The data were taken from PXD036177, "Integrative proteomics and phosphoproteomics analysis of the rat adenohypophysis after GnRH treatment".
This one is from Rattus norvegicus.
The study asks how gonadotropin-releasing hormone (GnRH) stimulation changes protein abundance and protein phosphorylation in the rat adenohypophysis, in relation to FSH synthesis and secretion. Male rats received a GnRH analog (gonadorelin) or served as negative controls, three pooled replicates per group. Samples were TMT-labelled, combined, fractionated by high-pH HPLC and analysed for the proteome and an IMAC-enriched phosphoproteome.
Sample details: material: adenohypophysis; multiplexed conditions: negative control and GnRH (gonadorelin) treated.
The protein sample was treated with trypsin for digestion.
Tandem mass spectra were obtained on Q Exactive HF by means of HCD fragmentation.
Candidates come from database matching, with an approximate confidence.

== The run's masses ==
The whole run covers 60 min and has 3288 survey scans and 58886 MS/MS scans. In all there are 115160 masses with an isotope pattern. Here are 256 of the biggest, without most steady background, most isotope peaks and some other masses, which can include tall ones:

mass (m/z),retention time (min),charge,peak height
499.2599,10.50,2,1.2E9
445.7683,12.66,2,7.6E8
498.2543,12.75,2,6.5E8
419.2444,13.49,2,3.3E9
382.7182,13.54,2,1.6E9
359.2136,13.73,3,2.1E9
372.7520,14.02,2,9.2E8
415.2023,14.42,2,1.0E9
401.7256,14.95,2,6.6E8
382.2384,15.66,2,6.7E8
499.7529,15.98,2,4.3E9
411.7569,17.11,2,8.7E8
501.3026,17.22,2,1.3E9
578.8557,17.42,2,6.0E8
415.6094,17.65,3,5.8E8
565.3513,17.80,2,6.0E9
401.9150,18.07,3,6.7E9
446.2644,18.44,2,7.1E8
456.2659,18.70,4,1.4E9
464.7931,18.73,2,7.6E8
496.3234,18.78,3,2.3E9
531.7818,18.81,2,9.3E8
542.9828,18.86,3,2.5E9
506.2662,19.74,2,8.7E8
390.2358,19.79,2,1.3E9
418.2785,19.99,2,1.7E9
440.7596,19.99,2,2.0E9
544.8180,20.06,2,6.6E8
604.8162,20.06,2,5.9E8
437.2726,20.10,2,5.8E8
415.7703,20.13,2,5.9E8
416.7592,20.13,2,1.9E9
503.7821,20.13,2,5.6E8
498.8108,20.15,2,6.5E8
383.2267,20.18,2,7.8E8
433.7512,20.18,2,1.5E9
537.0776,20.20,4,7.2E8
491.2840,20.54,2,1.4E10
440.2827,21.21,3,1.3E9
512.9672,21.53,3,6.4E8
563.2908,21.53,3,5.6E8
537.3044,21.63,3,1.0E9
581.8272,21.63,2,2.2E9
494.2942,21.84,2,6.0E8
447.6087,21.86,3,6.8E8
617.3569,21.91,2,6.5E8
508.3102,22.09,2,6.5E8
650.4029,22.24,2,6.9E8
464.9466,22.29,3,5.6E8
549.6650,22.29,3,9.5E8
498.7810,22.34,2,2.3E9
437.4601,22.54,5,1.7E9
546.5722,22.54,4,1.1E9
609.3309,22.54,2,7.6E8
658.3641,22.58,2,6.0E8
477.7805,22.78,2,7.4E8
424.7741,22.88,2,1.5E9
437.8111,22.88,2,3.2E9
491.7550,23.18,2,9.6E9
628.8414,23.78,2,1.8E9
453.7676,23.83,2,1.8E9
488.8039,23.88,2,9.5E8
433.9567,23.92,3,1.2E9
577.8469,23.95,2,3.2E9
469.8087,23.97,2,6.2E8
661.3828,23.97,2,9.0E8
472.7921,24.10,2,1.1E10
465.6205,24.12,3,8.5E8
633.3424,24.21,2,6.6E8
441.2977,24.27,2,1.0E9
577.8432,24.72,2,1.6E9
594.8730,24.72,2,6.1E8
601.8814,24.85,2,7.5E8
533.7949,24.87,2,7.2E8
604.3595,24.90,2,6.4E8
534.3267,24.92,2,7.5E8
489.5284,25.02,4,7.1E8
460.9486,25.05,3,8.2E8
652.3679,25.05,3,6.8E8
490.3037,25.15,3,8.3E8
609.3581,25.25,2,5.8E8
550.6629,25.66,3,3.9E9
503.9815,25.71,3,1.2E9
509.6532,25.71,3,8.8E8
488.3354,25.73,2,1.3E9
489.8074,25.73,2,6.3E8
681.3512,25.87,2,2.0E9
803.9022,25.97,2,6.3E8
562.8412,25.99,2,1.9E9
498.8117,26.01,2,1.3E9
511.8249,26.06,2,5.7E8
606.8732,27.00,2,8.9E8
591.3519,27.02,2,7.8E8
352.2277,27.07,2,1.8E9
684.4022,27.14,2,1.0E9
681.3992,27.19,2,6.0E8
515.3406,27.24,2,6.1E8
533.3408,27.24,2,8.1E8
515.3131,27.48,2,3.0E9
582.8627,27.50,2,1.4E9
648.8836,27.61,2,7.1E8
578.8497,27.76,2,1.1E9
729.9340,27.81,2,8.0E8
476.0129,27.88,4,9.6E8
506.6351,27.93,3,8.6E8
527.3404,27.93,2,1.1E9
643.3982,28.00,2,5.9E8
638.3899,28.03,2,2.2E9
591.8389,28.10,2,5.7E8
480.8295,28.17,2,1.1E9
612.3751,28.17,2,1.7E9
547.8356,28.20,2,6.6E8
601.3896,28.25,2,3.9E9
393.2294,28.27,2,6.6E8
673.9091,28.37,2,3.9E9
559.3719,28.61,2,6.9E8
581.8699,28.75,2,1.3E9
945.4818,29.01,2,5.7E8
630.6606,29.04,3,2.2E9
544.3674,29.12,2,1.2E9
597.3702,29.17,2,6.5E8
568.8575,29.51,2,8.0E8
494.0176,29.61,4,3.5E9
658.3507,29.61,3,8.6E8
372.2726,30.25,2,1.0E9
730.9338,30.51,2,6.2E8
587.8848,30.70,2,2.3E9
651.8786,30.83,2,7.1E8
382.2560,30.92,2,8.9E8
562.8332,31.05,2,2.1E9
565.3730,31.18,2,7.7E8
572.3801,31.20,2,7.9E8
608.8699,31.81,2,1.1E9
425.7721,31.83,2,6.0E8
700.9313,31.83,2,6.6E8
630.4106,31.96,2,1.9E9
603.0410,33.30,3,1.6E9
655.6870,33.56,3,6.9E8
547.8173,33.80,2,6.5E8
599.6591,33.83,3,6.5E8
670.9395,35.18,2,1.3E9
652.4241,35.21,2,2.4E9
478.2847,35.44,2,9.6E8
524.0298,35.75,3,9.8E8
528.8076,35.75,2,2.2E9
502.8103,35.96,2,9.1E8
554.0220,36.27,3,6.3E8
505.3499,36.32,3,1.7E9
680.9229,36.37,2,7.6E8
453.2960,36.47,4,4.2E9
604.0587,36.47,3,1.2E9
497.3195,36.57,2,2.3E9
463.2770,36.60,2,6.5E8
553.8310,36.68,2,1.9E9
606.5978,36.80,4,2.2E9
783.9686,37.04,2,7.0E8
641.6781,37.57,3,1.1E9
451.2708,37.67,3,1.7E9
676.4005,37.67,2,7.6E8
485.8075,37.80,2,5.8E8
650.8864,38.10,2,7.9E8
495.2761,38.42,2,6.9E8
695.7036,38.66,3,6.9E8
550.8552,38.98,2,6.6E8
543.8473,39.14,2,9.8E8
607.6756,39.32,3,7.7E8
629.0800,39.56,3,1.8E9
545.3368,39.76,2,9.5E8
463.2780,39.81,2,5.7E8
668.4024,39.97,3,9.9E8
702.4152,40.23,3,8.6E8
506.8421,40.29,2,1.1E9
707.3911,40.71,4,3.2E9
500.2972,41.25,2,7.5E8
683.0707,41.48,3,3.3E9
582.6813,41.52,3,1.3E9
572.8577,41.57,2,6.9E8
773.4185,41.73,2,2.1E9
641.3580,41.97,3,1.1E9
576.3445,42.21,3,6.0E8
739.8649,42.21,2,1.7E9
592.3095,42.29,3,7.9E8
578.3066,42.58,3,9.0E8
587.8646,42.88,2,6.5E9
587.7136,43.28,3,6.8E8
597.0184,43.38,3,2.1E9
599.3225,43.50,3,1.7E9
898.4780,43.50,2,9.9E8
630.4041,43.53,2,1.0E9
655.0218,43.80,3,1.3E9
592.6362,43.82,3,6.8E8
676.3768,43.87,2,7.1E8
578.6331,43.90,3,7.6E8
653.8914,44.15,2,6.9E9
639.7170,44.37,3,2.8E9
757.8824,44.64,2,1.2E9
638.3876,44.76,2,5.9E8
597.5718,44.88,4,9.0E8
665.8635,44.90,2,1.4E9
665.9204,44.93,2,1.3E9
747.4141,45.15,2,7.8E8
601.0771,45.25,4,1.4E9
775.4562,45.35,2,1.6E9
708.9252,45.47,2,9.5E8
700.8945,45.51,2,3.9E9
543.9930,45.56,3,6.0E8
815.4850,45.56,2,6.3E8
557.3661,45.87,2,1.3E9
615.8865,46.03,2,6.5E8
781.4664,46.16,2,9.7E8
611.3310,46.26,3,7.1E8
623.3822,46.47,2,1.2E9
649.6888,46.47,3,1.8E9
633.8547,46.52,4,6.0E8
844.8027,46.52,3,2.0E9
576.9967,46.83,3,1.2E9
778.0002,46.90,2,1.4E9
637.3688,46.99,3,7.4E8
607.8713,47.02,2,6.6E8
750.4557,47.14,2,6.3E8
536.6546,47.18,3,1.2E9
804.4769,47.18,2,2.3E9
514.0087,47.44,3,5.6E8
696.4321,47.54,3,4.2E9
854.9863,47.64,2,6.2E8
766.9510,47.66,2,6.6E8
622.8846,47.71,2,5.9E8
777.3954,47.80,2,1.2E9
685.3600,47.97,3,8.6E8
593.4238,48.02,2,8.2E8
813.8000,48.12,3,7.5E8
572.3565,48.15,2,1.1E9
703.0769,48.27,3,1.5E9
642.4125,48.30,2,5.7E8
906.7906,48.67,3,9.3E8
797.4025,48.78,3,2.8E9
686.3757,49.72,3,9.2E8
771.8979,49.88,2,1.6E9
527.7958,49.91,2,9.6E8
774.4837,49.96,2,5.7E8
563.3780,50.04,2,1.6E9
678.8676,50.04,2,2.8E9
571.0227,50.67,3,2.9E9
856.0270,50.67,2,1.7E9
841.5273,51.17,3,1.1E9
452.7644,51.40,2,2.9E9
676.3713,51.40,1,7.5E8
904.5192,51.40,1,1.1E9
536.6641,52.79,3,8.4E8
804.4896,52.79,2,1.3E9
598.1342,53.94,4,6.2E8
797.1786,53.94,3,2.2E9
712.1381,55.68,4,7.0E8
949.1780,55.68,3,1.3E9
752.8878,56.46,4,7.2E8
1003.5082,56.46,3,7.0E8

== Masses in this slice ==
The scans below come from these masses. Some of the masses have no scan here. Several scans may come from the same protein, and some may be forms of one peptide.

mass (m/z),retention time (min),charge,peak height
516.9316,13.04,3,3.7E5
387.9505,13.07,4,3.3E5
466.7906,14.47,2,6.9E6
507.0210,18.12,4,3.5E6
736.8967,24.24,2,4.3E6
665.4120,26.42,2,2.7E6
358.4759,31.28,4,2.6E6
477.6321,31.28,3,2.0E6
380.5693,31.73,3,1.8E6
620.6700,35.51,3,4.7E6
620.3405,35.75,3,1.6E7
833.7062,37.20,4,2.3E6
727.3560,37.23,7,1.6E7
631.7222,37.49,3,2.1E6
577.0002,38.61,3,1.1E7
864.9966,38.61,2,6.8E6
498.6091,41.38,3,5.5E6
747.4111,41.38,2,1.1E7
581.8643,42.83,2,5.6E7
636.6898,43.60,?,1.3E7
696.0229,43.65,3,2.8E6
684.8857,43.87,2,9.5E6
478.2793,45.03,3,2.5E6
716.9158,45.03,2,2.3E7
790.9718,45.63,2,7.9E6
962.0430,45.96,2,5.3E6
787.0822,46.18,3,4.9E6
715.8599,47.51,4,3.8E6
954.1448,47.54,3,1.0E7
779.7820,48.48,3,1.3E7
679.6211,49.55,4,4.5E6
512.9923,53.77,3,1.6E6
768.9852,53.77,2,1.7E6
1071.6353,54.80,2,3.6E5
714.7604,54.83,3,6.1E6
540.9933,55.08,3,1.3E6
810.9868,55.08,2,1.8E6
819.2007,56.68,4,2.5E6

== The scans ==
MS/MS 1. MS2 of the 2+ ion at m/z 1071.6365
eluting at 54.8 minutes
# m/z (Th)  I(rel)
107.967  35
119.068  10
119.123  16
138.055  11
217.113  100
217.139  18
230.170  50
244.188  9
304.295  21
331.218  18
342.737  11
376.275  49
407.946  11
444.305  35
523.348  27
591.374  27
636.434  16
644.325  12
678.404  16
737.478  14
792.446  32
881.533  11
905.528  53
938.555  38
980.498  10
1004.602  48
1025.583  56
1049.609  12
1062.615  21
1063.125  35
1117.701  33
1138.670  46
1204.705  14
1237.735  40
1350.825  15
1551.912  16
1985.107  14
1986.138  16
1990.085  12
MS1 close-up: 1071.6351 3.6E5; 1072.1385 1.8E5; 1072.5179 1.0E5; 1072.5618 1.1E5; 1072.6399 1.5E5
Leading candidate: [TMT6plex]-TLFSNIVLSGGSTLFK[TMT6plex]
Est. probability: 0.99
Source protein: Alpha-centractin (Actr1a, P85515)
Ions assigned: 230.170 -> whole tag, 331.218 -> b(1), 376.275 -> y(1), 444.305 -> b(2), 523.348 -> y(2), 591.374 -> b(3), 636.434 -> y(3), 678.404 -> b(4), 737.478 -> y(4), 792.446 -> b(5), 881.533 -> y(6), 905.528 -> b(6), 938.555 -> y(7), 1004.602 -> b(7), 1025.583 -> y(8), 1062.615 -> precursor-H2O++, 1063.125 -> precursor-NH3++, 1117.701 -> b(8), 1138.670 -> y(9), 1204.705 -> b(9), 1237.735 -> y(10), 1350.825 -> y(11), 1551.912 -> y(13)

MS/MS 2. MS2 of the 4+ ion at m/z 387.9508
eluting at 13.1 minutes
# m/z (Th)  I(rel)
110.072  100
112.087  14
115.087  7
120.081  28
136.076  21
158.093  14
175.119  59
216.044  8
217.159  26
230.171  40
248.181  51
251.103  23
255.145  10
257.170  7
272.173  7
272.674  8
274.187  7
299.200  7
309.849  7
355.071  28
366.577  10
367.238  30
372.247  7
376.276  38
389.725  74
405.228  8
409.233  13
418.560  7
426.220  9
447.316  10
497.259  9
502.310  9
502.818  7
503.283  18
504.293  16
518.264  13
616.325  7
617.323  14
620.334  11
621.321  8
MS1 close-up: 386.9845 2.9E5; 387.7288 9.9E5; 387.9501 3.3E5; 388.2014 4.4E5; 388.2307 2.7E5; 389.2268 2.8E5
Leading candidate: [TMT6plex]-DYQSGQHVMVR
Est. probability: 0.90
Source protein: Vesicle-fusing ATPase (Nsf, Q9QUL6)
Ions assigned: 110.072 -> imm. H, 112.087 -> imm. R-NH3, 136.076 -> imm. Y, 158.093 -> y(1)-NH3, 175.119 -> y(1), 230.171 -> whole tag, 274.187 -> y(2), 405.228 -> y(3), 504.293 -> y(4)

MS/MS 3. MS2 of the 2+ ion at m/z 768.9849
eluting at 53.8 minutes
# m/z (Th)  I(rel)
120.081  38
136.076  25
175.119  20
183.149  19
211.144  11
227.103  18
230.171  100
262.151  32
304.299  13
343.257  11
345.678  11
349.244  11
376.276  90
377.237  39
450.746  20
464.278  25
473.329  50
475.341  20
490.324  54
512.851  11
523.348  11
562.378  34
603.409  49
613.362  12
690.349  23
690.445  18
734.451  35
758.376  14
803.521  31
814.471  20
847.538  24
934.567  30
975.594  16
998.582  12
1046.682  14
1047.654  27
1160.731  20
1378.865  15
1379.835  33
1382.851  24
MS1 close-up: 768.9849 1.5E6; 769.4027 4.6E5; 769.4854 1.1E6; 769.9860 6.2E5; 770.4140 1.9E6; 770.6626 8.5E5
Leading candidate: [TMT6plex]-FLLMLQSVK[TMT6plex]
Est. probability: 0.99
Source protein: RCG36843 (Naa16, A6HTY9)
Ions assigned: 120.081 -> imm. F, 230.171 -> whole tag, 349.244 -> a(1), 376.276 -> y(1), 377.237 -> b(1), 475.341 -> y(2), 490.324 -> b(2), 562.378 -> y(3), 603.409 -> b(3), 690.445 -> y(4), 734.451 -> b(4), 803.521 -> y(5), 847.538 -> b(5), 934.567 -> y(6), 975.594 -> b(6), 1047.654 -> y(7), 1160.731 -> y(8)

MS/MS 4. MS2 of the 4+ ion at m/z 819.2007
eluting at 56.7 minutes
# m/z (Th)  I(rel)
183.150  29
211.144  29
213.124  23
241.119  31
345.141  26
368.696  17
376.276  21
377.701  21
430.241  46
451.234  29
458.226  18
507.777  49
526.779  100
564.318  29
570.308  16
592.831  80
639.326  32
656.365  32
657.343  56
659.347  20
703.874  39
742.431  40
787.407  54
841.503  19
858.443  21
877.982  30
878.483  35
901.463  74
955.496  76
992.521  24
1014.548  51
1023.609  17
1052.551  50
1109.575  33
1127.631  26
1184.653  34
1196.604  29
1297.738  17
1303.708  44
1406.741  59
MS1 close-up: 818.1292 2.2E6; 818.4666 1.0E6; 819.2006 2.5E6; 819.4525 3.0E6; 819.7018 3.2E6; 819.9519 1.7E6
Leading candidate: [TMT6plex]-GPDASPFLLGLLTNELPLSGPPAGATQPSAR
Est. probability: 0.99
Source protein: Iron-sulfur cluster assembly factor IBA57, mitochondrial (Iba57, D4ADG2)
Ions assigned: 183.150 -> int. LP-CO, 211.144 -> int. LP, 345.141 -> int. TNE, 430.241 -> y(4), 458.226 -> int. LTNE, 526.779 -> y(11)++, 570.308 -> b(4), 639.326 -> b(5)-H2O, 657.343 -> b(5), 659.347 -> y(6), 703.874 -> y(15)++, 787.407 -> y(8), 858.443 -> y(9), 901.463 -> b(7), 955.496 -> y(10), 1014.548 -> b(8), 1052.551 -> y(11), 1109.575 -> y(12), 1127.631 -> b(9), 1184.653 -> b(10), 1196.604 -> y(13), 1297.738 -> b(11), 1406.741 -> y(15)

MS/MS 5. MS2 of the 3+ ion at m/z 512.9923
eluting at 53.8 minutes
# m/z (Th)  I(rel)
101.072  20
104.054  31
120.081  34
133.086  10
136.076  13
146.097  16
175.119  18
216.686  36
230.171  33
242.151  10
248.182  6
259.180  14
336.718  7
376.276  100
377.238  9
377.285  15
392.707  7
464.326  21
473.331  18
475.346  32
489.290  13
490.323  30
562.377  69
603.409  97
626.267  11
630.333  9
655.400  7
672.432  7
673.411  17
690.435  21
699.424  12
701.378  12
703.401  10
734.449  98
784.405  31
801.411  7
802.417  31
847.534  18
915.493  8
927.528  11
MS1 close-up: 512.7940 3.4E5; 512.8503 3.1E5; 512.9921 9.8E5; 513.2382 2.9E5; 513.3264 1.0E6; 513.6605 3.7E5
Same neutral mass as scan 3, in a different charge state and at about the same time. The peaks in common include that scan's b(2), b(3), b(4), b(5), y(1), y(2), y(3) and y(4).
Leading candidate: [TMT6plex]-FLLMLQSVK[TMT6plex]
Est. probability: 0.99
Source protein: RCG36843 (Naa16, A6HTY9)
Ions assigned: 101.072 -> imm. Q, 104.054 -> imm. M, 120.081 -> imm. F, 230.171 -> whole tag, 242.151 -> int. LQ, 336.718 -> y(4)-H2O++, 376.276 -> y(1), 377.238 -> b(1), 475.346 -> y(2), 490.323 -> b(2), 562.377 -> y(3), 603.409 -> b(3), 672.432 -> y(4)-H2O, 673.411 -> y(4)-NH3, 690.435 -> y(4), 734.449 -> b(4), 847.534 -> b(5)

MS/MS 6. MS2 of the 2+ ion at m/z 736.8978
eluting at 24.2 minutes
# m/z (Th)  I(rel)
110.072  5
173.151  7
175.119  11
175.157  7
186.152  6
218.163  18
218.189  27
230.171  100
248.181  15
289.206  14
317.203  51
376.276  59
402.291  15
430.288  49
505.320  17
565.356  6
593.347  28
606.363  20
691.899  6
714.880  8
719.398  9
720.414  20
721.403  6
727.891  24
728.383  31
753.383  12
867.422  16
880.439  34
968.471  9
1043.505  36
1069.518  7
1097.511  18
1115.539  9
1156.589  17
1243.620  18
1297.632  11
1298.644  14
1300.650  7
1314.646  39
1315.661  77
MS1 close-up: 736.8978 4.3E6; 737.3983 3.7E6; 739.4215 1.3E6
Leading candidate: [TMT6plex]-SLYC[Carbamidomethyl]NTEK[TMT6plex]
Est. probability: 0.99
Source protein: RCG36843 (Naa16, A6HTY9)
Ions assigned: 230.171 -> whole tag, 289.206 -> a(1), 317.203 -> b(1), 376.276 -> y(1), 402.291 -> a(2), 430.288 -> b(2), 505.320 -> y(2), 565.356 -> a(3), 593.347 -> b(3), 606.363 -> y(3), 720.414 -> y(4), 727.891 -> precursor-H2O++, 728.383 -> precursor-NH3++, 753.383 -> b(4), 867.422 -> b(5), 880.439 -> y(5), 968.471 -> b(6), 1043.505 -> y(6), 1069.518 -> a(7), 1097.511 -> b(7), 1156.589 -> y(7)

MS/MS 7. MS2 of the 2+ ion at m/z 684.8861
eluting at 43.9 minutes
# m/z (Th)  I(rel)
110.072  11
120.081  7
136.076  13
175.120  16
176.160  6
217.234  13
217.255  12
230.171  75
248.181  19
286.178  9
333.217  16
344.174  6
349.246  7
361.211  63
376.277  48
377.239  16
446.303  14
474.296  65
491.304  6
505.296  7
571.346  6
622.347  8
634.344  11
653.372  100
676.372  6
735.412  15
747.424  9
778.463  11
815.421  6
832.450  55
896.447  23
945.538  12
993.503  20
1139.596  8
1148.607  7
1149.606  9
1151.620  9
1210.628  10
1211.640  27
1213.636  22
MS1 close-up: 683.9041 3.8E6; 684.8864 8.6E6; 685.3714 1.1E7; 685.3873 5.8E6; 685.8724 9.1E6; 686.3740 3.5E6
Leading candidate: [TMT6plex]-FQELMDK[TMT6plex]
Est. probability: 0.99
Source protein: RCG36843 (Naa16, A6HTY9)
Ions assigned: 120.081 -> imm. F, 230.171 -> whole tag, 349.246 -> a(1), 376.277 -> y(1), 377.239 -> b(1), 491.304 -> y(2), 505.296 -> b(2), 622.347 -> y(3), 634.344 -> b(3), 676.372 -> precursor-NH3++, 747.424 -> b(4), 993.503 -> b(6)

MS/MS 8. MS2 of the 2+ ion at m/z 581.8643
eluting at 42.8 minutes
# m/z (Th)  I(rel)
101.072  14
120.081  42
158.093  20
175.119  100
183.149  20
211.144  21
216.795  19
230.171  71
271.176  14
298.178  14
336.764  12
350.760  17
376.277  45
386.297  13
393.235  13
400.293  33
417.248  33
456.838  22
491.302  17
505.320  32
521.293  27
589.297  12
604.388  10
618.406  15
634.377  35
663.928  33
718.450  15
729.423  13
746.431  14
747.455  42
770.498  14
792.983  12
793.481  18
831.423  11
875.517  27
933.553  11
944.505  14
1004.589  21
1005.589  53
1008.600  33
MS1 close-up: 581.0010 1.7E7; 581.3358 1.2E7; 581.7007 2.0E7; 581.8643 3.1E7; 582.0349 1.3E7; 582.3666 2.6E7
Leading candidate: [TMT6plex]-YQLLQLR
Est. probability: 0.99
Source protein: RCG36843 (Naa16, A6HTY9)
Ions assigned: 101.072 -> imm. Q, 158.093 -> y(1)-NH3, 175.119 -> y(1), 230.171 -> whole tag, 271.176 -> y(2)-NH3, 393.235 -> b(1), 521.293 -> b(2), 634.377 -> b(3), 747.455 -> b(4), 770.498 -> y(6), 875.517 -> b(5)

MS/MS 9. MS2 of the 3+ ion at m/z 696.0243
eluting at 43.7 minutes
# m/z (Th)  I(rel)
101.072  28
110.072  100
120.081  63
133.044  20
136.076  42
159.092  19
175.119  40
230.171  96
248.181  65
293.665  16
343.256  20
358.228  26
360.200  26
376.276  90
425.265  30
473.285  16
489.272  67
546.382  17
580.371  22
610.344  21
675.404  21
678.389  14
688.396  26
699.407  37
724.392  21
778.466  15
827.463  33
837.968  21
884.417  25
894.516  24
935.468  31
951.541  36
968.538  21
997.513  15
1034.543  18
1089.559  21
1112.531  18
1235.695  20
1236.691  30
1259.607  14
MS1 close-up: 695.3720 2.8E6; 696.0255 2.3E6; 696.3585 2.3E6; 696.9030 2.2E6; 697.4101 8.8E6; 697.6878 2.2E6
Leading candidate: [TMT6plex]-QMPLQFDLC[Carbamidomethyl]NHIANR
Est. probability: 0.99
Source protein: Zinc finger CCCH type containing 7 A (Zc3h7a, D3ZP12)
Ions assigned: 101.072 -> imm. Q, 110.072 -> imm. H, 120.081 -> imm. F, 133.044 -> imm. C(cam), 175.119 -> y(1), 230.171 -> whole tag, 358.228 -> b(1), 360.200 -> y(3), 473.285 -> y(4), 489.272 -> b(2), 610.344 -> y(5), 699.407 -> b(4), 724.392 -> y(6), 827.463 -> b(5), 884.417 -> y(7), 997.513 -> y(8), 1089.559 -> b(7), 1112.531 -> y(9), 1259.607 -> y(10)

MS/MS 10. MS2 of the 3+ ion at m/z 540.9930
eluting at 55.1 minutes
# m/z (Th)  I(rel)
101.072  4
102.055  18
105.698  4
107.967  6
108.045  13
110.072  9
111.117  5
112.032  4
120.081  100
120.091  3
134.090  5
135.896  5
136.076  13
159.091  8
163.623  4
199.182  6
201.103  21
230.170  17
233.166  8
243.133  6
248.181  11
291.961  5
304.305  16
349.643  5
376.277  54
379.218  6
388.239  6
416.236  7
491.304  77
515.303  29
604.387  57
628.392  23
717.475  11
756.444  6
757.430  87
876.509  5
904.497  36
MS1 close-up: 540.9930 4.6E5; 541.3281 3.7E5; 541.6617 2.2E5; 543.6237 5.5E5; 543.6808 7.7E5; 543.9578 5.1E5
Leading candidate: [TMT6plex]-DAVIEFLLDK[TMT6plex]
Est. probability: 0.99
Source protein: Replication termination factor 2 (Rtf2, Q3T1J8)
Ions assigned: 102.055 -> imm. E, 120.081 -> imm. F, 230.170 -> whole tag, 243.133 -> int. IE, 376.277 -> y(1), 388.239 -> a(2), 416.236 -> b(2), 491.304 -> y(2), 515.303 -> b(3), 604.387 -> y(3), 628.392 -> b(4), 717.475 -> y(4), 757.430 -> b(5), 876.509 -> a(6), 904.497 -> b(6)

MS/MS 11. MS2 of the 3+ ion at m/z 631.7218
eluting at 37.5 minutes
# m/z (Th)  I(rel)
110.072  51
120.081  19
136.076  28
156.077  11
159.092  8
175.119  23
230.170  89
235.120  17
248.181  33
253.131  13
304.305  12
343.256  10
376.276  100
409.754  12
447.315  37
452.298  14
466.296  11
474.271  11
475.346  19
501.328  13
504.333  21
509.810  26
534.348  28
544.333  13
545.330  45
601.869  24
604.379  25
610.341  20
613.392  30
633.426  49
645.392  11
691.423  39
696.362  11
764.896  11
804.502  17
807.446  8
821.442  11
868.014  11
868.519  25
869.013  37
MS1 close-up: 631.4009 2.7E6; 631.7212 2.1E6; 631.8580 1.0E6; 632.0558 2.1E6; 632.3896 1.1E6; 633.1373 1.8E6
Leading candidate: [TMT6plex]-K[TMT6plex]AC[Carbamidomethyl]LSALSEVK[TMT6plex]
Est. probability: 0.99
Source protein: Phosphatidylinositol 4-kinase alpha (Pi4ka, O08662)
Ions assigned: 230.170 -> whole tag, 376.276 -> y(1), 409.754 -> b(3)++, 466.296 -> b(4)++, 475.346 -> y(2), 509.810 -> b(5)++, 545.330 -> b(6)++, 601.869 -> b(7)++, 604.379 -> y(3), 645.392 -> b(8)++, 691.423 -> y(4), 804.502 -> y(5)

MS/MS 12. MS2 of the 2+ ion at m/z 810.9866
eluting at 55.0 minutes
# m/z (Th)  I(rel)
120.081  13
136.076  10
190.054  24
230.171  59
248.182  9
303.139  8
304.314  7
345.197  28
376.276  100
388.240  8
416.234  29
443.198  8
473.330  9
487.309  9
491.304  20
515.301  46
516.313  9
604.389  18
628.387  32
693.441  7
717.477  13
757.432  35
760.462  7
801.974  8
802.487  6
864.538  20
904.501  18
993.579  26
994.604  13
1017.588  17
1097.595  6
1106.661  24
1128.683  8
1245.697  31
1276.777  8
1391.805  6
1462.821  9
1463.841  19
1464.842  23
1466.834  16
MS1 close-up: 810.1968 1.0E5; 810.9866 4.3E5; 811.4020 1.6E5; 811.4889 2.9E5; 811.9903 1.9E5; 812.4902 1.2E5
Same neutral mass as scan 10, at another charge and at about the same time. The peaks in common include that scan's b(3), b(4), b(5), b(6), y(1), y(2), y(3) and y(4).
Leading candidate: [TMT6plex]-DAVIEFLLDK[TMT6plex]
Est. probability: 0.99
Source protein: Replication termination factor 2 (Rtf2, Q3T1J8)
Ions assigned: 120.081 -> imm. F, 230.171 -> whole tag, 345.197 -> b(1), 376.276 -> y(1), 388.240 -> a(2), 416.234 -> b(2), 487.309 -> a(3), 491.304 -> y(2), 515.301 -> b(3), 604.389 -> y(3), 628.387 -> b(4), 717.477 -> y(4), 757.432 -> b(5), 801.974 -> precursor-H2O++, 864.538 -> y(5), 904.501 -> b(6), 993.579 -> y(6), 1017.588 -> b(7), 1106.661 -> y(7), 1245.697 -> b(9), 1276.777 -> y(9)

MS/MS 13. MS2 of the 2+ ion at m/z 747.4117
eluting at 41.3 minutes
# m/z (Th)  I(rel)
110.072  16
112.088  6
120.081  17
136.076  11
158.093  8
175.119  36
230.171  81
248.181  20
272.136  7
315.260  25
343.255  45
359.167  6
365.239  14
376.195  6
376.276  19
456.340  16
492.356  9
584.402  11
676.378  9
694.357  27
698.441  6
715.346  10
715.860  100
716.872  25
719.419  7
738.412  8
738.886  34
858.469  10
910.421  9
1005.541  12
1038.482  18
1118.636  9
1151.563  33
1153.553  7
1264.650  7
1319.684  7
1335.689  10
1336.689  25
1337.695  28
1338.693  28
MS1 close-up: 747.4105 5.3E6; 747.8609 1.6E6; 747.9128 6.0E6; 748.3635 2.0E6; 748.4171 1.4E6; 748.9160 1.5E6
Leading candidate: [TMT6plex]-IIQNC[Carbamidomethyl]FLSNR
Est. probability: 0.99
Source protein: Phosphatidylinositol 4-kinase alpha (Pi4ka, O08662)
Ions assigned: 112.088 -> imm. R-NH3, 120.081 -> imm. F, 158.093 -> y(1)-NH3, 175.119 -> y(1), 230.171 -> whole tag, 272.136 -> y(2)-NH3, 315.260 -> a(1), 343.255 -> b(1), 359.167 -> y(3)-NH3, 376.195 -> y(3), 456.340 -> b(2), 584.402 -> b(3), 698.441 -> b(4), 738.412 -> precursor-H2O++, 858.469 -> b(5), 910.421 -> y(7), 1005.541 -> b(6), 1038.482 -> y(8), 1151.563 -> y(9)

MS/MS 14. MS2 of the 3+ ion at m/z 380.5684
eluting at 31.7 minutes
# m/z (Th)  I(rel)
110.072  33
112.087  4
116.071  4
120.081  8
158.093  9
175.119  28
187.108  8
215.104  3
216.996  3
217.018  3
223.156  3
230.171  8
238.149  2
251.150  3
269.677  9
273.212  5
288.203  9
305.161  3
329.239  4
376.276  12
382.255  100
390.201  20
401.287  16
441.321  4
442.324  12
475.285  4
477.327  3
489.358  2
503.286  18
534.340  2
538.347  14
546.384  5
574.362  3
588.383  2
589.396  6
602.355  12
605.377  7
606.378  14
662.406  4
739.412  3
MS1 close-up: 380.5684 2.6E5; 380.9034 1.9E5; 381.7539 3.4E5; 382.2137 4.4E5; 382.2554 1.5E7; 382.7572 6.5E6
Leading candidate: [TMT6plex]-C[Carbamidomethyl]LVHILR
Est. probability: 0.99
Source protein: Zinc finger CCCH type containing 7 A (Zc3h7a, D3ZP12)
Ions assigned: 110.072 -> imm. H, 112.087 -> imm. R-NH3, 158.093 -> y(1)-NH3, 175.119 -> y(1), 223.156 -> int. HI-CO, 230.171 -> whole tag, 251.150 -> int. HI, 269.677 -> y(4)++, 288.203 -> y(2), 390.201 -> b(1), 401.287 -> y(3), 503.286 -> b(2), 538.347 -> y(4), 574.362 -> a(3), 602.355 -> b(3), 739.412 -> b(4)

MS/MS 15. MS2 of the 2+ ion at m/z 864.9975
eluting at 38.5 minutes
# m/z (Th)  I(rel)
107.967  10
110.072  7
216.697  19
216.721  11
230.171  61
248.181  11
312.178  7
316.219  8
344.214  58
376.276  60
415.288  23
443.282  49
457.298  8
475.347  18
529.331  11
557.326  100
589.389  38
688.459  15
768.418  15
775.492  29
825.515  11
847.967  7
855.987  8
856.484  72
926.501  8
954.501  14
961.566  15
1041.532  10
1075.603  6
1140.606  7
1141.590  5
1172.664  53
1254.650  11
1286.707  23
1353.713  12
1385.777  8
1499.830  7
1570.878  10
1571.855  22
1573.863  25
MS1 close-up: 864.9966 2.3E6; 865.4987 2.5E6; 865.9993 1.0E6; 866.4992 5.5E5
Leading candidate: [TMT6plex]-NVNPNWSVNVK[TMT6plex]
Est. probability: 0.99
Source protein: Serine/threonine-protein kinase DCLK1 (Dclk1, A0A8I5ZWQ8)
Ions assigned: 230.171 -> whole tag, 316.219 -> a(1), 344.214 -> b(1), 376.276 -> y(1), 415.288 -> a(2), 443.282 -> b(2), 475.347 -> y(2), 529.331 -> a(3), 557.326 -> b(3), 589.389 -> y(3), 688.459 -> y(4), 768.418 -> b(5), 775.492 -> y(5), 855.987 -> precursor-H2O++, 856.484 -> precursor-NH3++, 926.501 -> a(6), 954.501 -> b(6), 961.566 -> y(6), 1041.532 -> b(7), 1075.603 -> y(7), 1140.606 -> b(8), 1172.664 -> y(8), 1254.650 -> b(9), 1286.707 -> y(9), 1353.713 -> b(10), 1385.777 -> y(10)

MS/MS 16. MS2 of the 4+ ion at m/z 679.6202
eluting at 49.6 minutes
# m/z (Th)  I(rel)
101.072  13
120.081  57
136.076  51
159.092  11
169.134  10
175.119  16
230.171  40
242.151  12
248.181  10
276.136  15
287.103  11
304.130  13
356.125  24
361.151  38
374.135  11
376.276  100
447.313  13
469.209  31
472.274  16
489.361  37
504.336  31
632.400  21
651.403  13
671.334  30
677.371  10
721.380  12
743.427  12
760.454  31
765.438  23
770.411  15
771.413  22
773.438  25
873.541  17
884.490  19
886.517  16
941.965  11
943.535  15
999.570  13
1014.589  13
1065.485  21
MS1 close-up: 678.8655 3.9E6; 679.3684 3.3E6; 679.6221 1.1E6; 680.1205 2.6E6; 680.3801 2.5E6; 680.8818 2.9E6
Leading candidate: [TMT6plex]-SLTFSPDSQLLVTASDDGYIK[TMT6plex]
Est. probability: 0.60
Source protein: Superkiller complex protein 8 (Skic8, Q4V7A0), if the peptide is right
Ions assigned: 101.072 -> imm. Q, 120.081 -> imm. F, 136.076 -> imm. Y, 230.171 -> whole tag, 376.276 -> y(1), 489.361 -> y(2), 765.438 -> b(5)

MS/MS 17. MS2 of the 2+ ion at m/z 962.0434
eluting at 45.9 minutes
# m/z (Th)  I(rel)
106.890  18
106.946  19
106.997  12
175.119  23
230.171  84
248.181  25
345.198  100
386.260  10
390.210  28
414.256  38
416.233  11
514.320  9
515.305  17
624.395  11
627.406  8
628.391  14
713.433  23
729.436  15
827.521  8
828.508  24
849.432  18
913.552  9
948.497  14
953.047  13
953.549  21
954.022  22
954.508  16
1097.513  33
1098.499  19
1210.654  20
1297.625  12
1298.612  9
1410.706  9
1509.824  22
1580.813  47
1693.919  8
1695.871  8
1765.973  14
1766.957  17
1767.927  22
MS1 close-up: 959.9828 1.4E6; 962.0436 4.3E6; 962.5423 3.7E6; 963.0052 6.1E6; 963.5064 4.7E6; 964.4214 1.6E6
Leading candidate: no confident match

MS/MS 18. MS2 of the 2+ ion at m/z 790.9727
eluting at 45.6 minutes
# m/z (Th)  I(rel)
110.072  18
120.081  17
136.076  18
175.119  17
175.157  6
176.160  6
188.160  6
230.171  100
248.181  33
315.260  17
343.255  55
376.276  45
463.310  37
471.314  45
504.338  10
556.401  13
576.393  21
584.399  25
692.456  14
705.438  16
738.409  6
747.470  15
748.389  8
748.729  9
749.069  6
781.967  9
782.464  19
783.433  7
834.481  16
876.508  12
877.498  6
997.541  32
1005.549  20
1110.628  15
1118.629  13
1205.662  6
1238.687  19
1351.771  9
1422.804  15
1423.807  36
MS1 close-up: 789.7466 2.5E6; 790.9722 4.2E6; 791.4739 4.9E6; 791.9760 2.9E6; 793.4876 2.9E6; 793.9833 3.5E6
Leading candidate: [TMT6plex]-LQIYEEISK[TMT6plex]
Est. probability: 0.99
Source protein: RCG36843 (Naa16, A6HTY9)
Ions assigned: 136.076 -> imm. Y, 230.171 -> whole tag, 315.260 -> a(1), 343.255 -> b(1), 376.276 -> y(1), 463.310 -> y(2), 471.314 -> b(2), 556.401 -> a(3), 576.393 -> y(3), 584.399 -> b(3), 705.438 -> y(4), 747.470 -> b(4), 781.967 -> precursor-H2O++, 782.464 -> precursor-NH3++, 834.481 -> y(5), 876.508 -> b(5), 997.541 -> y(6), 1005.549 -> b(6), 1110.628 -> y(7), 1118.629 -> b(7), 1205.662 -> b(8), 1238.687 -> y(8)

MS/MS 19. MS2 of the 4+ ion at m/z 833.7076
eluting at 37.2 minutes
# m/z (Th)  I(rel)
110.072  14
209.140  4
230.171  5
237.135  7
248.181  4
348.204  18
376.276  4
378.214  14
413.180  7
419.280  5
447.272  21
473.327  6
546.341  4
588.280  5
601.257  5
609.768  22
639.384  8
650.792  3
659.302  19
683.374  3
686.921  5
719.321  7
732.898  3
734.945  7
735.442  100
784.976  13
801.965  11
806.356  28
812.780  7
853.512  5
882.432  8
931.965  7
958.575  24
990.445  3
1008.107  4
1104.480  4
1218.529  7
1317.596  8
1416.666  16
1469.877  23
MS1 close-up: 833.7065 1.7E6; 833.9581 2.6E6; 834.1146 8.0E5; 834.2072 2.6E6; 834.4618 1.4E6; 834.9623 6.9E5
Leading candidate: [TMT6plex]-ENDMSPSNNVVPIHVPPTTENK[TMT6plex]PK[TMT6plex]
Est. probability: 0.99
Source protein: Ras-related protein Rab-11A (Rab11a, P62494)
Ions assigned: 110.072 -> imm. H, 209.140 -> int. HV-CO, 230.171 -> whole tag, 237.135 -> int. HV, 348.204 -> int. PIH, 376.276 -> y(1), 413.180 -> int. PSNN, 447.272 -> int. VPIH, 473.327 -> y(2), 588.280 -> b(3), 639.384 -> y(13)+++, 686.921 -> y(8)++, 719.321 -> b(4), 735.442 -> y(9)++, 784.976 -> y(10)++, 806.356 -> b(5), 853.512 -> y(11)++, 882.432 -> b(14)++, 931.965 -> b(15)++, 958.575 -> y(13)++, 990.445 -> b(7), 1008.107 -> y(14)++, 1104.480 -> b(8), 1218.529 -> b(9), 1317.596 -> b(10), 1416.666 -> b(11), 1469.877 -> y(9)

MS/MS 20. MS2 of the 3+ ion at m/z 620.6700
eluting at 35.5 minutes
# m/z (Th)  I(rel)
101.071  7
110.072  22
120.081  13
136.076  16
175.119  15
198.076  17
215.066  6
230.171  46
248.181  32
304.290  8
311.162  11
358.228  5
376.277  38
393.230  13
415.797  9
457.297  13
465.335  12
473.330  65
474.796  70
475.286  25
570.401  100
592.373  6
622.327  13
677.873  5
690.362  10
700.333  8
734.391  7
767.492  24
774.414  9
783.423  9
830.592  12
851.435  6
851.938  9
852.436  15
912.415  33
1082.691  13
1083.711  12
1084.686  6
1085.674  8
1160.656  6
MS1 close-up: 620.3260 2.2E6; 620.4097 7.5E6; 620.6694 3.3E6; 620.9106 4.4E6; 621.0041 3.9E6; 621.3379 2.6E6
Leading candidate: [TMT6plex]-YC[Carbamidomethyl]FPN[Deamidated]YVGRPK[TMT6plex]
Est. probability: 0.98
Source protein: Alpha-centractin (Actr1a, P85515)
Ions assigned: 120.081 -> imm. F, 136.076 -> imm. Y, 230.171 -> whole tag, 376.277 -> y(1), 393.230 -> b(1), 473.330 -> y(2), 474.796 -> y(6)++, 700.333 -> b(3), 734.391 -> y(10)++, 912.415 -> b(5), 1160.656 -> y(8)

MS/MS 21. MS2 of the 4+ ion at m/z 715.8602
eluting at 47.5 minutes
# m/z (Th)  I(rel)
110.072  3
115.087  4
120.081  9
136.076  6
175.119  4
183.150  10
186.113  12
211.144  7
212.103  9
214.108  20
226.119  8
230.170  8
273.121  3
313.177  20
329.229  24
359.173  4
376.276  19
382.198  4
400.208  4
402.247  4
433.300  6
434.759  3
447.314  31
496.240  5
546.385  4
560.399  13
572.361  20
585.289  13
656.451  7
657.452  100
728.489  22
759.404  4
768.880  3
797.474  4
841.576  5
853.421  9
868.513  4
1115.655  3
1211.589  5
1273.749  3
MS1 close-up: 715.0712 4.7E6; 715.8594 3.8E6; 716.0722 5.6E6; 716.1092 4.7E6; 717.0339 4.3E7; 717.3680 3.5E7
Leading candidate: [TMT6plex]-LTQPQAFDYNEIPNFPQSTVQGH
Est. probability: 0.60
Source protein: Purine nucleoside phosphorylase (Pnp, P85973), if the peptide is right
Ions assigned: 110.072 -> imm. H, 120.081 -> imm. F, 136.076 -> imm. Y, 212.103 -> y(4)-NH3++, 230.170 -> whole tag, 572.361 -> b(3), 797.474 -> b(5), 853.421 -> y(8), 868.513 -> b(6), 1211.589 -> y(11)

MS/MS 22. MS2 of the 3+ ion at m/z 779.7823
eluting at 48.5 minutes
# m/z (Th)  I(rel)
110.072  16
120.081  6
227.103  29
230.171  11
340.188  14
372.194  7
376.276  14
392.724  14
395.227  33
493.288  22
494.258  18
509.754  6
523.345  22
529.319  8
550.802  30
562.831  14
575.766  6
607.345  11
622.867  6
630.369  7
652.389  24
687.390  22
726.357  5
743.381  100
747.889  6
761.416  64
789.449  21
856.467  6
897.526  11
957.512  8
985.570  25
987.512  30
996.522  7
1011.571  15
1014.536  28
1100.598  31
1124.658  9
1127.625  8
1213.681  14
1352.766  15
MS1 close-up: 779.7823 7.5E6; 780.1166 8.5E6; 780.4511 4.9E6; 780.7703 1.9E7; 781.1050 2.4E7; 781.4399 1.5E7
Leading candidate: [TMT6plex]-VAETGPLNLIDPVHEFK[TMT6plex]
Est. probability: 0.99
Source protein: Sterile alpha motif domain containing 9 like (Samd9l, A0A8I6AKY8)
Ions assigned: 110.072 -> imm. H, 120.081 -> imm. F, 230.171 -> whole tag, 376.276 -> y(1), 395.227 -> y(4)++, 493.288 -> y(6)++, 523.345 -> y(2), 529.319 -> b(3), 550.802 -> y(7)++, 607.345 -> y(8)++, 630.369 -> b(4), 652.389 -> y(3), 687.390 -> b(5), 789.449 -> y(4), 897.526 -> b(7), 985.570 -> y(6), 1011.571 -> b(8), 1100.598 -> y(7), 1124.658 -> b(9), 1213.681 -> y(8), 1352.766 -> b(11)

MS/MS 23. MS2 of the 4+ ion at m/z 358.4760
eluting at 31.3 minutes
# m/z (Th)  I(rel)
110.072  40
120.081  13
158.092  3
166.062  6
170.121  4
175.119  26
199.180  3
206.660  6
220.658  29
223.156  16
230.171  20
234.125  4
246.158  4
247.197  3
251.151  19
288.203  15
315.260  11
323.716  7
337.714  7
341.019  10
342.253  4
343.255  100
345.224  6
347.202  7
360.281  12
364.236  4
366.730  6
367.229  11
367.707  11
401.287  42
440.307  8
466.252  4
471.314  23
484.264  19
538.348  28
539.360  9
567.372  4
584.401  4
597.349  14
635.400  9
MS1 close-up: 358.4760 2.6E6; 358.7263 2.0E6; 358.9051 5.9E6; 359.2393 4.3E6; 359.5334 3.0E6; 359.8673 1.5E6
Leading candidate: [TMT6plex]-LQILHIHTAR
Est. probability: 0.99
Source protein: Vesicle-fusing ATPase (Nsf, Q9QUL6)
Ions assigned: 110.072 -> imm. H, 158.092 -> y(1)-NH3, 175.119 -> y(1), 223.156 -> int. LH-CO, 230.171 -> whole tag, 234.125 -> y(4)-NH3++, 246.158 -> y(2), 251.151 -> int. LH, 315.260 -> a(1), 343.255 -> b(1), 347.202 -> y(3), 364.236 -> int. ILH, 367.707 -> y(6)++, 466.252 -> y(4)-H2O, 471.314 -> b(2), 484.264 -> y(4), 567.372 -> b(3)-NH3, 584.401 -> b(3), 597.349 -> y(5)

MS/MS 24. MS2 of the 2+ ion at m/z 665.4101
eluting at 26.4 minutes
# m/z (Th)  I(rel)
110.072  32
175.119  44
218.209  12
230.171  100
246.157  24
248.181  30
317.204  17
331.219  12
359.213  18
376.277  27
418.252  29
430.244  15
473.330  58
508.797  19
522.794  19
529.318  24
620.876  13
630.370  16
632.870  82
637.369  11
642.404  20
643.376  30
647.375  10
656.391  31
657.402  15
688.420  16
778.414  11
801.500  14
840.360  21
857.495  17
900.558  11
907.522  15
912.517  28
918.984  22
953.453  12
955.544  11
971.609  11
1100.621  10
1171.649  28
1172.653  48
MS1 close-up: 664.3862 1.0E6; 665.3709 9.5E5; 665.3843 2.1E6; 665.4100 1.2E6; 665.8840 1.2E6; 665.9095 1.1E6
Leading candidate: [TMT6plex]-EAVLSQPK[TMT6plex]
Est. probability: 0.99
Source protein: Elongation factor 1-gamma (Tut1, A0A8I6ADU1)
Ions assigned: 230.171 -> whole tag, 331.219 -> a(1), 359.213 -> b(1), 376.277 -> y(1), 473.330 -> y(2), 529.318 -> b(3), 642.404 -> b(4), 688.420 -> y(4), 801.500 -> y(5), 857.495 -> b(6), 971.609 -> y(7)

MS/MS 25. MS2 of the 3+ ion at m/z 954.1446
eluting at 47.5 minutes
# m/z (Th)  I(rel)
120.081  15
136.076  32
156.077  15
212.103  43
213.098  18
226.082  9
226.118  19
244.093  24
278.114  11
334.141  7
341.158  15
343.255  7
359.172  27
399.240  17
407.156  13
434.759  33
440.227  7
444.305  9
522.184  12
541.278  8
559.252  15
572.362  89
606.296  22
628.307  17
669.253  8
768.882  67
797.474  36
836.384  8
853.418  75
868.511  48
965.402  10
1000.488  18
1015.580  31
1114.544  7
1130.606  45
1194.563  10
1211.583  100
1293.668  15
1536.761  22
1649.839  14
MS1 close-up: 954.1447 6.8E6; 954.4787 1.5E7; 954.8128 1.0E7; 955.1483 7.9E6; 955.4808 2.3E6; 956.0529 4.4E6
Leading candidate: [TMT6plex]-LTQPQAFDYNEIPNFPQSTVQGH
Est. probability: 0.99
Source protein: Purine nucleoside phosphorylase (Pnp, P85973)
Ions assigned: 120.081 -> imm. F, 136.076 -> imm. Y, 156.077 -> y(1), 212.103 -> y(4)-NH3++, 213.098 -> y(2), 226.082 -> int. NE-H2O, 226.118 -> int. QP, 244.093 -> int. NE, 278.114 -> int. YN, 334.141 -> int. AFD, 341.158 -> y(3), 343.255 -> b(1), 359.172 -> int. PNF, 407.156 -> int. YNE, 440.227 -> y(4), 444.305 -> b(2), 522.184 -> int. DYNE, 541.278 -> y(5), 559.252 -> int. PQAFD, 572.362 -> b(3), 606.296 -> y(11)++, 628.307 -> y(6), 797.474 -> b(5), 836.384 -> y(8)-NH3, 853.418 -> y(8), 868.511 -> b(6), 1000.488 -> y(9), 1015.580 -> b(7), 1130.606 -> b(8), 1194.563 -> y(11)-NH3, 1211.583 -> y(11), 1293.668 -> b(9), 1536.761 -> b(11), 1649.839 -> b(12)

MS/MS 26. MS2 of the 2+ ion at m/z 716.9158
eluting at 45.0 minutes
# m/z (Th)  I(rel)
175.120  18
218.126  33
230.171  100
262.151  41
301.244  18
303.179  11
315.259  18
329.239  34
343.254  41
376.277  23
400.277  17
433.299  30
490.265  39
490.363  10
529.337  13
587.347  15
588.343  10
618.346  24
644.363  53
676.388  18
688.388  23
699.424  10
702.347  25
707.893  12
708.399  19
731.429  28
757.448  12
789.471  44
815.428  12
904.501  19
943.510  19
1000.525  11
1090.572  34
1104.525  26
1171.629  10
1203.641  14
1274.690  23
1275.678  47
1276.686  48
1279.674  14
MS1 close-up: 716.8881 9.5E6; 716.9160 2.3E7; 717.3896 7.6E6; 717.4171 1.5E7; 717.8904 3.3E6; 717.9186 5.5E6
Leading candidate: [TMT6plex]-LWDLENGK[TMT6plex]
Est. probability: 0.99
Source protein: Superkiller complex protein 8 (Skic8, Q4V7A0)
Ions assigned: 230.171 -> whole tag, 315.259 -> a(1), 343.254 -> b(1), 376.277 -> y(1), 433.299 -> y(2), 529.337 -> b(2), 644.363 -> b(3), 676.388 -> y(4), 708.399 -> precursor-NH3++, 757.448 -> b(4), 789.471 -> y(5), 904.501 -> y(6), 1000.525 -> b(6), 1090.572 -> y(7)

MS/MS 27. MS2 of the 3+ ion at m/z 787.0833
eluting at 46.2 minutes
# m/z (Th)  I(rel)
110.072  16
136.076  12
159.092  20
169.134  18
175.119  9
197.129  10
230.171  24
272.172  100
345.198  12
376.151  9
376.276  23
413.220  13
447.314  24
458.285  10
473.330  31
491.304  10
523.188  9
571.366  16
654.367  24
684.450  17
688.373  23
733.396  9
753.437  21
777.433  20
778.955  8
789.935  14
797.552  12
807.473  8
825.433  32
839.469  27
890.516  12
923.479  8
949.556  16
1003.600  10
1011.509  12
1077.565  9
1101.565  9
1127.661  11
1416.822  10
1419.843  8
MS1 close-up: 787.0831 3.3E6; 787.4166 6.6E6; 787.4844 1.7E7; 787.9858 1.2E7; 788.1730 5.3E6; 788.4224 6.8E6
Leading candidate: [TMT6plex]-IETDHWPGPPSLAAIGTDPR
Est. probability: 0.90
Source protein: Actin-binding LIM protein 1 (Ablim1, A0A8I5Y6A1)
Ions assigned: 110.072 -> imm. H, 159.092 -> imm. W, 175.119 -> y(1), 230.171 -> whole tag, 272.172 -> y(2), 413.220 -> b(5)++, 688.373 -> b(4), 825.433 -> b(5), 1011.509 -> b(6)

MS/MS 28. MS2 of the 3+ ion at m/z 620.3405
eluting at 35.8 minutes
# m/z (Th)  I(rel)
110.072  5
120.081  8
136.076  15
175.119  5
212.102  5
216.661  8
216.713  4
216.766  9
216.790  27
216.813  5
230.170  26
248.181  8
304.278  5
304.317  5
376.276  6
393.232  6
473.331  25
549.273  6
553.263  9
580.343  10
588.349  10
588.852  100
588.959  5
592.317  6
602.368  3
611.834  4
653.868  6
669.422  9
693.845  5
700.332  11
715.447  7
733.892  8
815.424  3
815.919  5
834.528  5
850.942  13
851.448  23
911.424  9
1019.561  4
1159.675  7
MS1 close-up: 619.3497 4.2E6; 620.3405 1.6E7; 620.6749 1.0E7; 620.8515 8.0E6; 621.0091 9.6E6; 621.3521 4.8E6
Compared with scan 20, the neutral mass is about 0.99 Da lighter. The peaks in common include that scan's b(1), b(3), y(1) and y(2). Moved by the same mass, divided by the ion's charge: scan 20's b(5) to 911.424, y(8) to 1159.675, y(10)++ to 733.892.
Leading candidate: [TMT6plex]-YC[Carbamidomethyl]FPNYVGRPK[TMT6plex]
Est. probability: 0.99
Source protein: Alpha-centractin (Actr1a, P85515)
Ions assigned: 120.081 -> imm. F, 136.076 -> imm. Y, 230.170 -> whole tag, 376.276 -> y(1), 393.232 -> b(1), 473.331 -> y(2), 553.263 -> b(2), 580.343 -> y(8)++, 653.868 -> y(9)++, 669.422 -> y(4)-NH3, 693.845 -> b(9)++, 700.332 -> b(3), 733.892 -> y(10)++, 911.424 -> b(5), 1159.675 -> y(8)

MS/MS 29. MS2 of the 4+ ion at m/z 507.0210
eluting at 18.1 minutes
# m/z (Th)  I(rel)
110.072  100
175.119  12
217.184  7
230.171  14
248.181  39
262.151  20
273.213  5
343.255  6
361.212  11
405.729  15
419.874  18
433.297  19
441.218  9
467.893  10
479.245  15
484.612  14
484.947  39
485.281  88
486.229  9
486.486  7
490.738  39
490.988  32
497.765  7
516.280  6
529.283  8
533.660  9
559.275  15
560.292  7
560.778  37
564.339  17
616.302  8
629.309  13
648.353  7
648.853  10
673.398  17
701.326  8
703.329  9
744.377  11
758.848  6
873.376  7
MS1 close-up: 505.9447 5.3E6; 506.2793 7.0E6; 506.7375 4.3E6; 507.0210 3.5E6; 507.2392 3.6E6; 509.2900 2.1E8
Leading candidate: [TMT6plex]-SPDSQHLATGTHMGK[TMT6plex]
Est. probability: 0.80
Source protein: Superkiller complex protein 8 (Skic8, Q4V7A0), if the peptide is right
Ions assigned: 110.072 -> imm. H, 230.171 -> whole tag, 433.297 -> y(2), 441.218 -> b(6)++, 497.765 -> b(7)++, 516.280 -> y(8)++, 529.283 -> b(3), 564.339 -> y(3), 744.377 -> b(5)

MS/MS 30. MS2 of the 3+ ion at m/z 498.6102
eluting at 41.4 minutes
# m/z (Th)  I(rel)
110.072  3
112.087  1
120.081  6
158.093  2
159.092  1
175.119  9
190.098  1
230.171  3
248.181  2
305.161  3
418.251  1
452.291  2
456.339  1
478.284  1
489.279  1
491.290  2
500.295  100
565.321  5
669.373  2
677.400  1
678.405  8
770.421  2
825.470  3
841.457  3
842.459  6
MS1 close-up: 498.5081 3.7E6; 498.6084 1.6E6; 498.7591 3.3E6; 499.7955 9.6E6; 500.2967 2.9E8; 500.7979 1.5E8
Leading candidate: [TMT6plex]-IIQNC[Carbamidomethyl]FLSNR
Est. probability: 0.90
Source protein: Phosphatidylinositol 4-kinase alpha (Pi4ka, O08662)
Ions assigned: 112.087 -> imm. R-NH3, 120.081 -> imm. F, 158.093 -> y(1)-NH3, 175.119 -> y(1), 230.171 -> whole tag, 456.339 -> b(2), 489.279 -> y(4), 841.457 -> b(5)-NH3

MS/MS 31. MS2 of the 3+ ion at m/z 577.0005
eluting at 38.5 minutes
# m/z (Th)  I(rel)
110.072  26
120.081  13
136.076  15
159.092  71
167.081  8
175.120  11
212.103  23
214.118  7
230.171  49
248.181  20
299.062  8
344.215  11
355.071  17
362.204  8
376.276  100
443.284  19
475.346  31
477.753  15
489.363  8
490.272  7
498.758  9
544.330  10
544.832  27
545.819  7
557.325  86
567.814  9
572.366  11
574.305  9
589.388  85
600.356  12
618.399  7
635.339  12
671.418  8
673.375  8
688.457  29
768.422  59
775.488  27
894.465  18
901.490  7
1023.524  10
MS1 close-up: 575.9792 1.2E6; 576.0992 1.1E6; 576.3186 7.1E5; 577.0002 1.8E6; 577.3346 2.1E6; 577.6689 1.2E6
The same neutral mass as scan 15, in a different charge state and at about the same time. Recurring here: that scan's b(2), b(3), b(5), y(1), y(2), y(3), y(4) and y(5).
Leading candidate: [TMT6plex]-NVNPNWSVNVK[TMT6plex]
Est. probability: 0.99
Source protein: Serine/threonine-protein kinase DCLK1 (Dclk1, A0A8I5ZWQ8)
Ions assigned: 159.092 -> imm. W, 212.103 -> int. NP, 214.118 -> int. VN, 230.171 -> whole tag, 344.215 -> b(1), 376.276 -> y(1), 443.284 -> b(2), 475.346 -> y(2), 557.325 -> b(3), 572.366 -> y(3)-NH3, 589.388 -> y(3), 635.339 -> y(9)-NH3++, 688.457 -> y(4), 768.422 -> b(5), 775.488 -> y(5), 1023.524 -> b(7)-H2O

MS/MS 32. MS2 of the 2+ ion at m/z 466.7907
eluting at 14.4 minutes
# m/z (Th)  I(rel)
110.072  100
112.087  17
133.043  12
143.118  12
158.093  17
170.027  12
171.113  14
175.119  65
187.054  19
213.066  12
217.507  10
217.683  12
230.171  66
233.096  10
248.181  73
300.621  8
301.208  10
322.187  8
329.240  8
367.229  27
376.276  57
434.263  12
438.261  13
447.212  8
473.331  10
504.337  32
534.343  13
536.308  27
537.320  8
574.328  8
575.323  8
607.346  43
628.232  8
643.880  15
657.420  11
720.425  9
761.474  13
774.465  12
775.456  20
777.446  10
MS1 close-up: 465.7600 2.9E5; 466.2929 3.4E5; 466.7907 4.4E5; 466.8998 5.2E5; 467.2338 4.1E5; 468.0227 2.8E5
Leading candidate: [TMT6plex]-AIATATR
Est. probability: 0.75
Other candidates: [TMT6plex]-ASGLVTR (confidence 0.15)
Source protein: RCG36843 (Naa16, A6HTY9), if the peptide is right
Ions assigned for the first candidate: 112.087 -> imm. R-NH3, 158.093 -> y(1)-NH3, 175.119 -> y(1), 230.171 -> whole tag, 301.208 -> b(1), 657.420 -> b(5)

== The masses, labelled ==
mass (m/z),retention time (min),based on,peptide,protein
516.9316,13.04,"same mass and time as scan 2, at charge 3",[TMT6plex]-DYQSGQHVMVR,Nsf
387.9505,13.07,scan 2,[TMT6plex]-DYQSGQHVMVR,Nsf
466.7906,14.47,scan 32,[TMT6plex]-AIATATR (uncertain),"Naa16, if the peptide is right"
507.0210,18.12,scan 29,[TMT6plex]-SPDSQHLATGTHMGK[TMT6plex] (uncertain),"Skic8, if the peptide is right"
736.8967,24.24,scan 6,[TMT6plex]-SLYC[Carbamidomethyl]NTEK[TMT6plex],Naa16
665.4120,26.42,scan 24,[TMT6plex]-EAVLSQPK[TMT6plex],Tut1
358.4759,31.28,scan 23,[TMT6plex]-LQILHIHTAR,Nsf
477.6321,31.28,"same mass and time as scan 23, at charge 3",[TMT6plex]-LQILHIHTAR,Nsf
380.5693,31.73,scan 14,[TMT6plex]-C[Carbamidomethyl]LVHILR,Zc3h7a
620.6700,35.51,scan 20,[TMT6plex]-YC[Carbamidomethyl]FPN[Deamidated]YVGRPK[TMT6plex],Actr1a
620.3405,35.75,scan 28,[TMT6plex]-YC[Carbamidomethyl]FPNYVGRPK[TMT6plex],Actr1a
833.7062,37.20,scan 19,[TMT6plex]-ENDMSPSNNVVPIHVPPTTENK[TMT6plex]PK[TMT6plex],Rab11a
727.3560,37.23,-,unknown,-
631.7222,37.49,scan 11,[TMT6plex]-K[TMT6plex]AC[Carbamidomethyl]LSALSEVK[TMT6plex],Pi4ka
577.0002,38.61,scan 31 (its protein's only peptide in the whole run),[TMT6plex]-NVNPNWSVNVK[TMT6plex],Dclk1 (rests on one peptide)
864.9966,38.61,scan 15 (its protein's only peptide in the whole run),[TMT6plex]-NVNPNWSVNVK[TMT6plex],Dclk1 (rests on one peptide)
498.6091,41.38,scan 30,[TMT6plex]-IIQNC[Carbamidomethyl]FLSNR,Pi4ka
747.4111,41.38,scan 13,[TMT6plex]-IIQNC[Carbamidomethyl]FLSNR,Pi4ka
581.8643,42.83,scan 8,[TMT6plex]-YQLLQLR,Naa16
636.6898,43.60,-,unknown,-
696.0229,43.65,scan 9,[TMT6plex]-QMPLQFDLC[Carbamidomethyl]NHIANR,Zc3h7a
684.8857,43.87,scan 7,[TMT6plex]-FQELMDK[TMT6plex],Naa16
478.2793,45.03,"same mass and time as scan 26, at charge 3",[TMT6plex]-LWDLENGK[TMT6plex],Skic8
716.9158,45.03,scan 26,[TMT6plex]-LWDLENGK[TMT6plex],Skic8
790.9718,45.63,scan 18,[TMT6plex]-LQIYEEISK[TMT6plex],Naa16
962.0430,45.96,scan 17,unknown,-
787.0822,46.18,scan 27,[TMT6plex]-IETDHWPGPPSLAAIGTDPR,Ablim1
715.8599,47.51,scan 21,[TMT6plex]-LTQPQAFDYNEIPNFPQSTVQGH (uncertain),"Pnp, if the peptide is right"
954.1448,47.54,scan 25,[TMT6plex]-LTQPQAFDYNEIPNFPQSTVQGH,Pnp
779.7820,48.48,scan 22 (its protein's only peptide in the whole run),[TMT6plex]-VAETGPLNLIDPVHEFK[TMT6plex],Samd9l (rests on one peptide)
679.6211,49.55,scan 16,[TMT6plex]-SLTFSPDSQLLVTASDDGYIK[TMT6plex] (uncertain),"Skic8, if the peptide is right"
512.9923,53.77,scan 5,[TMT6plex]-FLLMLQSVK[TMT6plex],Naa16
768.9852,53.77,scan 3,[TMT6plex]-FLLMLQSVK[TMT6plex],Naa16
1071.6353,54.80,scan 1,[TMT6plex]-TLFSNIVLSGGSTLFK[TMT6plex],Actr1a
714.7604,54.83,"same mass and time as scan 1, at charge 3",[TMT6plex]-TLFSNIVLSGGSTLFK[TMT6plex],Actr1a
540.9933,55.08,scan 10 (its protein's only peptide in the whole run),[TMT6plex]-DAVIEFLLDK[TMT6plex],Rtf2 (rests on one peptide)
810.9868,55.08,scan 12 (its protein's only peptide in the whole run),[TMT6plex]-DAVIEFLLDK[TMT6plex],Rtf2 (rests on one peptide)
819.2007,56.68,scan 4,[TMT6plex]-GPDASPFLLGLLTNELPLSGPPAGATQPSAR,Iba57

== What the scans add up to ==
- Scans 1, 20 and 28: 2 peptides of Alpha-centractin (Actr1a, P85515). These scans cover residues 33-43 and 293-308 of its 376 residues.
- Scans 2 and 23: 2 peptides of Vesicle-fusing ATPase (Nsf, Q9QUL6). These scans cover residues 28-38 and 404-413 of its 744 residues.
- Scans 3, 5, 6, 7, 8 and 18: 5 peptides of RCG36843 (Naa16, A6HTY9). These scans cover residues 138-144, 277-285, 306-312, 331-338 and 688-696 of its 864 residues. Scan 32 may belong here too.
- Scans 9 and 14: 2 peptides of Zinc finger CCCH type containing 7 A (Zc3h7a, D3ZP12). These scans cover residues 608-614 and 767-781 of its 971 residues.
- Scans 11, 13 and 30: 2 peptides of Phosphatidylinositol 4-kinase alpha (Pi4ka, O08662). These scans cover residues 1753-1763 and 2071-2080 of its 2096 residues.